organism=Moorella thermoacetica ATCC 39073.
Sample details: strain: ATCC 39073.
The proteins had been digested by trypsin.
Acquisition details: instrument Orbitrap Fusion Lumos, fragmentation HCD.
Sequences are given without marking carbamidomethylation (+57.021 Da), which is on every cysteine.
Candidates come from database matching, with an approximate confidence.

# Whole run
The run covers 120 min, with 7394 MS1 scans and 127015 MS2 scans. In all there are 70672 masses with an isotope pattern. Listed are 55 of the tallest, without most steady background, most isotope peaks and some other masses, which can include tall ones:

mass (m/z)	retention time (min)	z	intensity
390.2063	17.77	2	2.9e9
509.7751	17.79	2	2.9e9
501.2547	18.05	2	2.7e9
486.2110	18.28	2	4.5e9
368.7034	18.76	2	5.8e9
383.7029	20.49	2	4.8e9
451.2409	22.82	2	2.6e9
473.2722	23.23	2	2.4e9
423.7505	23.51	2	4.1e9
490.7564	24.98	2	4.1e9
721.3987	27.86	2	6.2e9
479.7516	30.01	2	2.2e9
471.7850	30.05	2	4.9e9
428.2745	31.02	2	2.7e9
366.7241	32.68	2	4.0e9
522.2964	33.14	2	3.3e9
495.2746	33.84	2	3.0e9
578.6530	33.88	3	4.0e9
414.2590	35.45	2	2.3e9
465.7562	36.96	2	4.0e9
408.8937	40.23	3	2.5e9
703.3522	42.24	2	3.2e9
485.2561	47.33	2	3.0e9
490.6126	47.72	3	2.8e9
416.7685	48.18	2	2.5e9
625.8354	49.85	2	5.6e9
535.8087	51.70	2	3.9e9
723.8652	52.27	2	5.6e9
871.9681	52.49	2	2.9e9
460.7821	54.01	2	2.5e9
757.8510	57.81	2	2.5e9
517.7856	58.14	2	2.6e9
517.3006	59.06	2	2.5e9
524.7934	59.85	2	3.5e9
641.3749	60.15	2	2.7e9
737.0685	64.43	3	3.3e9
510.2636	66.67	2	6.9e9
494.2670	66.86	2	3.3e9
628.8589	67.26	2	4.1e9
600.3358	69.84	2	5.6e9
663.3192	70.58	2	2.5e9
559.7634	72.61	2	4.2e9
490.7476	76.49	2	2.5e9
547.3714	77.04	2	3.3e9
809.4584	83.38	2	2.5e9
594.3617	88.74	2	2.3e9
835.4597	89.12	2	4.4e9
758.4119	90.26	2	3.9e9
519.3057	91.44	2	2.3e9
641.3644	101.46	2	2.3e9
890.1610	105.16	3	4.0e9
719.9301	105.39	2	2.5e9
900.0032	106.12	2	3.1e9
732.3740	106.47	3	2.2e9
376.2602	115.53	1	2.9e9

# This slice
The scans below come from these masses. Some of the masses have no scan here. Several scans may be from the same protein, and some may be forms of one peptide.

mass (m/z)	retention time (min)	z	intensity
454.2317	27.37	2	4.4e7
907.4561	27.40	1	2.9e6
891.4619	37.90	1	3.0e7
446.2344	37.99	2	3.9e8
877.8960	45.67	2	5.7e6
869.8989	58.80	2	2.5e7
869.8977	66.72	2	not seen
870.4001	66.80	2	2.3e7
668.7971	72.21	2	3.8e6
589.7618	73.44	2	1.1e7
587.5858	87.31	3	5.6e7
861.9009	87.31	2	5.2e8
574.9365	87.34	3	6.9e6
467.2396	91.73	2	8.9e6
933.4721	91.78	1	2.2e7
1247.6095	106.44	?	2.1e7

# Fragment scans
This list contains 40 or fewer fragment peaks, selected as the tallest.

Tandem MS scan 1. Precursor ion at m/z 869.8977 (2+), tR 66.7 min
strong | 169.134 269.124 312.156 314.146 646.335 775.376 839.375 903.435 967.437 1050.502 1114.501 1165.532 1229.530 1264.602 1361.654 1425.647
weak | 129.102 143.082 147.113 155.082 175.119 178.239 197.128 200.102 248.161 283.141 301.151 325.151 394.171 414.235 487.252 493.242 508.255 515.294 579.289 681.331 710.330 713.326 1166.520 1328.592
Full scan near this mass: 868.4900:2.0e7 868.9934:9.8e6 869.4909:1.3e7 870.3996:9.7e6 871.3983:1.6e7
Fragment ions: 175.119 [y(1)], 508.255 [y(4)], 579.289 [y(5)], 710.330 [y(6)], 839.375 [y(7)], 967.437 [y(8)], 1114.501 [y(9)], 1229.530 [y(10)], 1328.592 [y(11)], 1425.647 [y(12)], 713.326 [y(12)(2+)], 143.082 [b(2)], 200.102 [b(3)], 314.146 [b(4)], 515.294 [y(5)-CH4SO], 646.335 [y(6)-CH4SO], 775.376 [y(7)-CH4SO], 903.435 [y(8)-CH4SO], 1050.502 [y(9)-CH4SO], 1165.532 [y(10)-CH4SO], 1264.602 [y(11)-CH4SO], 1361.654 [y(12)-CH4SO], 681.331 [y(12)-CH4SO(2+)], 394.171 [b(5)-NH3], 493.242 [b(6)-NH3], 269.124 [int. GNP], 312.156 [int. PVD]
Proposed peptide: AAGNPVDFQEMASVM[+15.9949]R (confidence 99%)
From: Global transcriptional regulator CodY (codY, Q2RJP4)

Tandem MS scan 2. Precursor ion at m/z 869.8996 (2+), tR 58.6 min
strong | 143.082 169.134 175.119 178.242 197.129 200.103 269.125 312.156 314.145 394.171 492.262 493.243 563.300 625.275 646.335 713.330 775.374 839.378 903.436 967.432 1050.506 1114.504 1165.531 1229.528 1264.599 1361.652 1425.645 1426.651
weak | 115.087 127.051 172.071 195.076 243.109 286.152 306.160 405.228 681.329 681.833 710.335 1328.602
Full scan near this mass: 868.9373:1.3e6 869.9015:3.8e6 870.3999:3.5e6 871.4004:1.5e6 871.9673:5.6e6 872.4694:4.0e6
The same precursor as scan 1, but 8 min earlier. A modification may sit on another residue here, which would move the fragments between the two sites. Recurring here: that scan's y(6), y(7), y(8), y(9), y(10), y(11), y(12) and y(12)(2+).
Fragment ions: 175.119 [y(1)], 306.160 [y(2)], 405.228 [y(3)], 492.262 [y(4)], 563.300 [y(5)], 710.335 [y(6)], 839.378 [y(7)], 967.432 [y(8)], 1114.504 [y(9)], 1229.528 [y(10)], 1328.602 [y(11)], 1425.645 [y(12)], 713.330 [y(12)(2+)], 143.082 [b(2)], 200.103 [b(3)], 314.145 [b(4)], 646.335 [y(6)-CH4SO], 775.374 [y(7)-CH4SO], 903.436 [y(8)-CH4SO], 1050.506 [y(9)-CH4SO], 1165.531 [y(10)-CH4SO], 1264.599 [y(11)-CH4SO], 1361.652 [y(12)-CH4SO], 681.329 [y(12)-CH4SO(2+)], 394.171 [b(5)-NH3], 493.243 [b(6)-NH3], 115.087 [a(2)], 286.152 [a(4)], 169.134 [int. PV-CO], 172.071 [int. GN], 197.129 [int. PV], 243.109 [int. AGN], 269.125 [int. GNP], 312.156 [int. PVD], 681.833 [y(12)-CH4SO(2+) 13C], 1426.651 [y(12) 13C]
Proposed peptide: AAGNPVDFQEM[+15.9949]ASVMR (confidence 99%)
From: Global transcriptional regulator CodY (codY, Q2RJP4)

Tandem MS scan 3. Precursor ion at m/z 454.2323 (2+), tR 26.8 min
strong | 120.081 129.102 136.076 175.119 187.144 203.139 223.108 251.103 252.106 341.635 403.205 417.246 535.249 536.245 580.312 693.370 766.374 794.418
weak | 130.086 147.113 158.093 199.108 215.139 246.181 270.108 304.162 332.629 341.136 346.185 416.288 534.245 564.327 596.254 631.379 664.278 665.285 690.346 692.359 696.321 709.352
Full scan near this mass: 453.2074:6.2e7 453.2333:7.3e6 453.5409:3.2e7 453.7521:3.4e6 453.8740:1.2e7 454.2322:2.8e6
Fragment ions: 175.119 [y(1)], 304.162 [y(2)], 417.246 [y(3)], 631.379 [y(5)], 158.093 [y(1)-NH3]
Proposed peptide: M[+15.9949]ETLLER (confidence 90%)
From: Global transcriptional regulator CodY (codY, Q2RJP4)

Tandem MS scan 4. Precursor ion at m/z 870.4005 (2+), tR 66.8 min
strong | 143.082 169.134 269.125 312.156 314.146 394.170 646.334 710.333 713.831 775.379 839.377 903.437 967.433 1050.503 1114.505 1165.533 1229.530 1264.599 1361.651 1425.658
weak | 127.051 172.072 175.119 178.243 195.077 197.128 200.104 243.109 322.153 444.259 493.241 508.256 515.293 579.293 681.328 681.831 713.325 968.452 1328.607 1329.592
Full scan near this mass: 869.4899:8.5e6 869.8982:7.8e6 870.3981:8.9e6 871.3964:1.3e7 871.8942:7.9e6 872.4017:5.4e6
Fragment ions: 175.119 [y(1)], 322.153 [y(2)], 508.256 [y(4)], 579.293 [y(5)], 710.333 [y(6)], 839.377 [y(7)], 967.433 [y(8)], 1114.505 [y(9)], 1229.530 [y(10)], 1328.607 [y(11)], 1425.658 [y(12)], 713.325 [y(12)(2+)], 143.082 [b(2)], 200.104 [b(3)], 314.146 [b(4)], 444.259 [y(4)-CH4SO], 515.293 [y(5)-CH4SO], 646.334 [y(6)-CH4SO], 775.379 [y(7)-CH4SO], 903.437 [y(8)-CH4SO], 1050.503 [y(9)-CH4SO], 1165.533 [y(10)-CH4SO], 1264.599 [y(11)-CH4SO], 1361.651 [y(12)-CH4SO], 681.328 [y(12)-CH4SO(2+)], 394.170 [b(5)-NH3], 493.241 [b(6)-NH3], 243.109 [int. AGN], 269.125 [int. GNP], 312.156 [int. PVD], 681.831 [y(12)-CH4SO(2+) 13C], 713.831 [y(12)(2+) 13C]
Proposed peptide: AAGNPVDFQEMASVM[+15.9949]R isolated at M+1 (confidence 99%)
From: Global transcriptional regulator CodY (codY, Q2RJP4)

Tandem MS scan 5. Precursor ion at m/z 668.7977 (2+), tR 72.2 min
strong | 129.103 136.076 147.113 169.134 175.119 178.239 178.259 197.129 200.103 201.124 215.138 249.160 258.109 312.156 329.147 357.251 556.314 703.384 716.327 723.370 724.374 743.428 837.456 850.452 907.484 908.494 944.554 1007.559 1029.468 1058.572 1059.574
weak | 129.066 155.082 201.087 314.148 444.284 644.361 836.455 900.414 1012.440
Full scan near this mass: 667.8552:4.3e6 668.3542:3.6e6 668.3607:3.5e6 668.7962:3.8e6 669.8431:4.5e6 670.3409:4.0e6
Fragment ions: 200.103 [b(3)], 314.148 [b(4)], 900.414 [b(9)], 1029.468 [b(10)], 1012.440 [b(10)-NH3]
Proposed peptide: AAGNPVDFQEMAS (confidence 60%)
From: Global transcriptional regulator CodY (codY, Q2RJP4), if the peptide is right

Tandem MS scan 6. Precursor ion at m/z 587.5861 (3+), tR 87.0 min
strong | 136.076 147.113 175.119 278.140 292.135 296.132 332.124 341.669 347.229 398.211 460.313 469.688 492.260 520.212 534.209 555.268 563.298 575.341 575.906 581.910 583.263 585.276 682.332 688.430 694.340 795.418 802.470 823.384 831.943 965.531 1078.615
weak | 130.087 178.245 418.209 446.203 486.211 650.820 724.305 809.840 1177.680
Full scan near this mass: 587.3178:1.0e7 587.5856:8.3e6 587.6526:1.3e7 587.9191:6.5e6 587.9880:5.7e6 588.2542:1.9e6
Fragment ions: 175.119 [y(1)], 492.260 [y(4)], 563.298 [y(5)], 694.340 [y(6)], 823.384 [y(7)], 724.305 [y(12)(2+)], 809.840 [y(14)(2+)], 581.910 [prec-NH3(3+)]
Proposed peptide: AAGNPVDFQEMASVMR + a calcium ion in place of two protons (+37.947 Da) (site open) (confidence 40%)
From: Global transcriptional regulator CodY (codY, Q2RJP4), if the peptide is right

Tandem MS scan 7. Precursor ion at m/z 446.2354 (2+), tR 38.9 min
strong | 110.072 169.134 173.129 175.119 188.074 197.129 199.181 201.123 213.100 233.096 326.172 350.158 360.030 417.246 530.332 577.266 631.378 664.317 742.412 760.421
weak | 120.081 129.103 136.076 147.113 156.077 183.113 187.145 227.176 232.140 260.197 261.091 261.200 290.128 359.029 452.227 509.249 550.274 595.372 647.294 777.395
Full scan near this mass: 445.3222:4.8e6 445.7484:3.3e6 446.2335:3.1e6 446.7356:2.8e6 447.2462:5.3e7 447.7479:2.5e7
Relative to scan 3, the neutral mass is about 15.99 Da lighter. The peaks in common include that scan's y(1), y(3) and y(5).
Fragment ions: 175.119 [y(1)], 417.246 [y(3)], 530.332 [y(4)], 631.378 [y(5)], 760.421 [y(6)], 261.091 [b(2)], 742.412 [y(6)-H2O], 233.096 [a(2)]
Proposed peptide: METLLER (confidence 99%)
From: Global transcriptional regulator CodY (codY, Q2RJP4)

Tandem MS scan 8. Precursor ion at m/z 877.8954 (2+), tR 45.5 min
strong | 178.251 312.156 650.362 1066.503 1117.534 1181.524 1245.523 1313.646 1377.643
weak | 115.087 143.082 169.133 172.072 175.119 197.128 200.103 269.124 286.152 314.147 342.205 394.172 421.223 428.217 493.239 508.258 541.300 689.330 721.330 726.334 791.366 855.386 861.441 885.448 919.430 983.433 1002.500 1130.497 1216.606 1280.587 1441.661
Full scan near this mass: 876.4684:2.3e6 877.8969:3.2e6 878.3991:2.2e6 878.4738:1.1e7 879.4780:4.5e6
Against scan 2, this peptide measures about 15.99 Da heavier. Shared peaks include scan 2's b(2), b(3), b(4) and y(1). Shifted by that mass: that scan's y(3) to 421.223, y(4) to 508.258, y(6) to 726.334, y(7) to 855.386, y(8) to 983.433.
Fragment ions: 175.119 [y(1)], 421.223 [y(3)], 508.258 [y(4)], 726.334 [y(6)], 855.386 [y(7)], 983.433 [y(8)], 1130.497 [y(9)], 1245.523 [y(10)], 1441.661 [y(12)], 721.330 [y(12)(2+)], 143.082 [b(2)], 200.103 [b(3)], 314.147 [b(4)], 919.430 [y(8)-CH4SO], 1066.503 [y(9)-CH4SO], 1181.524 [y(10)-CH4SO], 1377.643 [y(12)-CH4SO], 689.330 [y(12)-CH4SO(2+)], 394.172 [b(5)-NH3], 493.239 [b(6)-NH3], 115.087 [a(2)], 286.152 [a(4)], 269.124 [int. GNP], 312.156 [int. PVD]
Proposed peptide: AAGNPVDFQEM[+15.9949]ASVM[+15.9949]R (confidence 99%)
From: Global transcriptional regulator CodY (codY, Q2RJP4)

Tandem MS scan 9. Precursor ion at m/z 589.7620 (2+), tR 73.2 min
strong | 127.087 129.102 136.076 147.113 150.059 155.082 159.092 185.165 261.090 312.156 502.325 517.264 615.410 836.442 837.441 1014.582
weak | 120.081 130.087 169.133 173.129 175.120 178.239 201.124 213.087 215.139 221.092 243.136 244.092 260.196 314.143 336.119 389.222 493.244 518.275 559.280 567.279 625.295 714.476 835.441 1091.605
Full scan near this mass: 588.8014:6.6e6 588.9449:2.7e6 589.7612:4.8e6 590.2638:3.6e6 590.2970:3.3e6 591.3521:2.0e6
Fragment ions: 150.059 [y(1)], 314.143 [b(4)], 625.295 [b(7)], 261.090 [y(2)-H2O], 493.244 [b(6)-NH3], 120.081 [F immonium]
Proposed peptide: AAGNPVDFQEM (confidence 80%)
From: Global transcriptional regulator CodY (codY, Q2RJP4), if the peptide is right

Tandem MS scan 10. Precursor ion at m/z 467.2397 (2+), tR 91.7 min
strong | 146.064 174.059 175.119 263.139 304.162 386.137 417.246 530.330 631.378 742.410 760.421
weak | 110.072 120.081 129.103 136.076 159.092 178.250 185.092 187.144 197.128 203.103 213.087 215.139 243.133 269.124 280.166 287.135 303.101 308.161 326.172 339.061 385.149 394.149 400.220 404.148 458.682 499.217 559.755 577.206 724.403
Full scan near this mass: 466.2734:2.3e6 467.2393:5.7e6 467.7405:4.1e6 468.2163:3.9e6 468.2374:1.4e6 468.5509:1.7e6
Against scan 7, this peptide measures about 42.01 Da heavier. Recurring here: scan 7's y(1), y(3), y(4), y(5) and y(6). Shifted by that mass: that scan's b(2) to 303.101.
Fragment ions: 175.119 [y(1)], 304.162 [y(2)], 417.246 [y(3)], 530.330 [y(4)], 631.378 [y(5)], 760.421 [y(6)], 174.059 [b(1)], 303.101 [b(2)], 404.148 [b(3)], 287.135 [y(2)-NH3], 400.220 [y(3)-NH3], 742.410 [y(6)-H2O], 386.137 [b(3)-H2O], 146.064 [a(1)], 187.144 [int. TL-CO], 197.128 [int. TL-H2O], 215.139 [int. TL], 243.133 [int. LE]
Proposed peptide: [+42.0106]-METLLER (confidence 99%)
From: Global transcriptional regulator CodY (codY, Q2RJP4)

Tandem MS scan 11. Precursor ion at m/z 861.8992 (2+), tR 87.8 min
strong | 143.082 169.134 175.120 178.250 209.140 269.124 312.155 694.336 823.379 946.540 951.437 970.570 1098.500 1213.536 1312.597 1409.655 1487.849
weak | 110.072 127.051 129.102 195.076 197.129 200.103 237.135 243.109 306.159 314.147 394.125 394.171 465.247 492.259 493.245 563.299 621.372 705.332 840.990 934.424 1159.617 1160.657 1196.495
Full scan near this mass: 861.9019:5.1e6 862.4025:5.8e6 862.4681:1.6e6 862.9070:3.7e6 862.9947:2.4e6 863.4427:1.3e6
Compared with scan 1, this peptide measures about 16.00 Da lighter. Shared peaks include scan 1's b(2), b(3), b(4) and y(1). Moved by the same mass: scan 1's y(4) to 492.259, y(5) to 563.299, y(6) to 694.336, y(7) to 823.379, y(8) to 951.437.
Fragment ions: 175.120 [y(1)], 306.159 [y(2)], 492.259 [y(4)], 563.299 [y(5)], 694.336 [y(6)], 823.379 [y(7)], 951.437 [y(8)], 1098.500 [y(9)], 1213.536 [y(10)], 1312.597 [y(11)], 1409.655 [y(12)], 705.332 [y(12)(2+)], 143.082 [b(2)], 200.103 [b(3)], 314.147 [b(4)], 394.171 [b(5)-NH3], 493.245 [b(6)-NH3], 169.134 [int. PV-CO], 197.129 [int. PV], 243.109 [int. AGN], 269.124 [int. GNP], 312.155 [int. PVD]
Proposed peptide: AAGNPVDFQEMASVMR (confidence 99%)
From: Global transcriptional regulator CodY (codY, Q2RJP4)

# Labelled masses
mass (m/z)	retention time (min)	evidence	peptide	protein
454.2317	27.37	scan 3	M[+15.9949]ETLLER	codY
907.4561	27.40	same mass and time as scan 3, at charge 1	M[+15.9949]ETLLER	codY
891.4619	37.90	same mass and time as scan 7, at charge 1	METLLER	codY
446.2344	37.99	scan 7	METLLER	codY
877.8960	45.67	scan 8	AAGNPVDFQEM[+15.9949]ASVM[+15.9949]R	codY
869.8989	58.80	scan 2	AAGNPVDFQEM[+15.9949]ASVMR	codY
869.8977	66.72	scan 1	AAGNPVDFQEMASVM[+15.9949]R	codY
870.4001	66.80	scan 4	AAGNPVDFQEMASVM[+15.9949]R isolated at M+1	codY
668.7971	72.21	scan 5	AAGNPVDFQEMAS (uncertain)	codY, if the peptide is right
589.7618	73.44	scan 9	AAGNPVDFQEM (uncertain)	codY, if the peptide is right
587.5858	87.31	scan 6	AAGNPVDFQEMASVMR plus a calcium ion in place of two protons (+37.947 Da), site not determined (only a guess)	codY, if the peptide is right
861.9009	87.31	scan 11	AAGNPVDFQEMASVMR	codY
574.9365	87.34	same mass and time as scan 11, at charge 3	AAGNPVDFQEMASVMR	codY
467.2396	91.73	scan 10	[+42.0106]-METLLER	codY
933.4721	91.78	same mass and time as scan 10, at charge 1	[+42.0106]-METLLER	codY
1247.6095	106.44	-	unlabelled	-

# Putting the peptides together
- Scans 1, 2, 3, 4, 7, 8, 10 and 11: 2 peptides of Global transcriptional regulator CodY (codY, Q2RJP4). These scans cover residues 3-9 and 20-35 of its 262 residues. Scans 5, 6 and 9 may belong here too.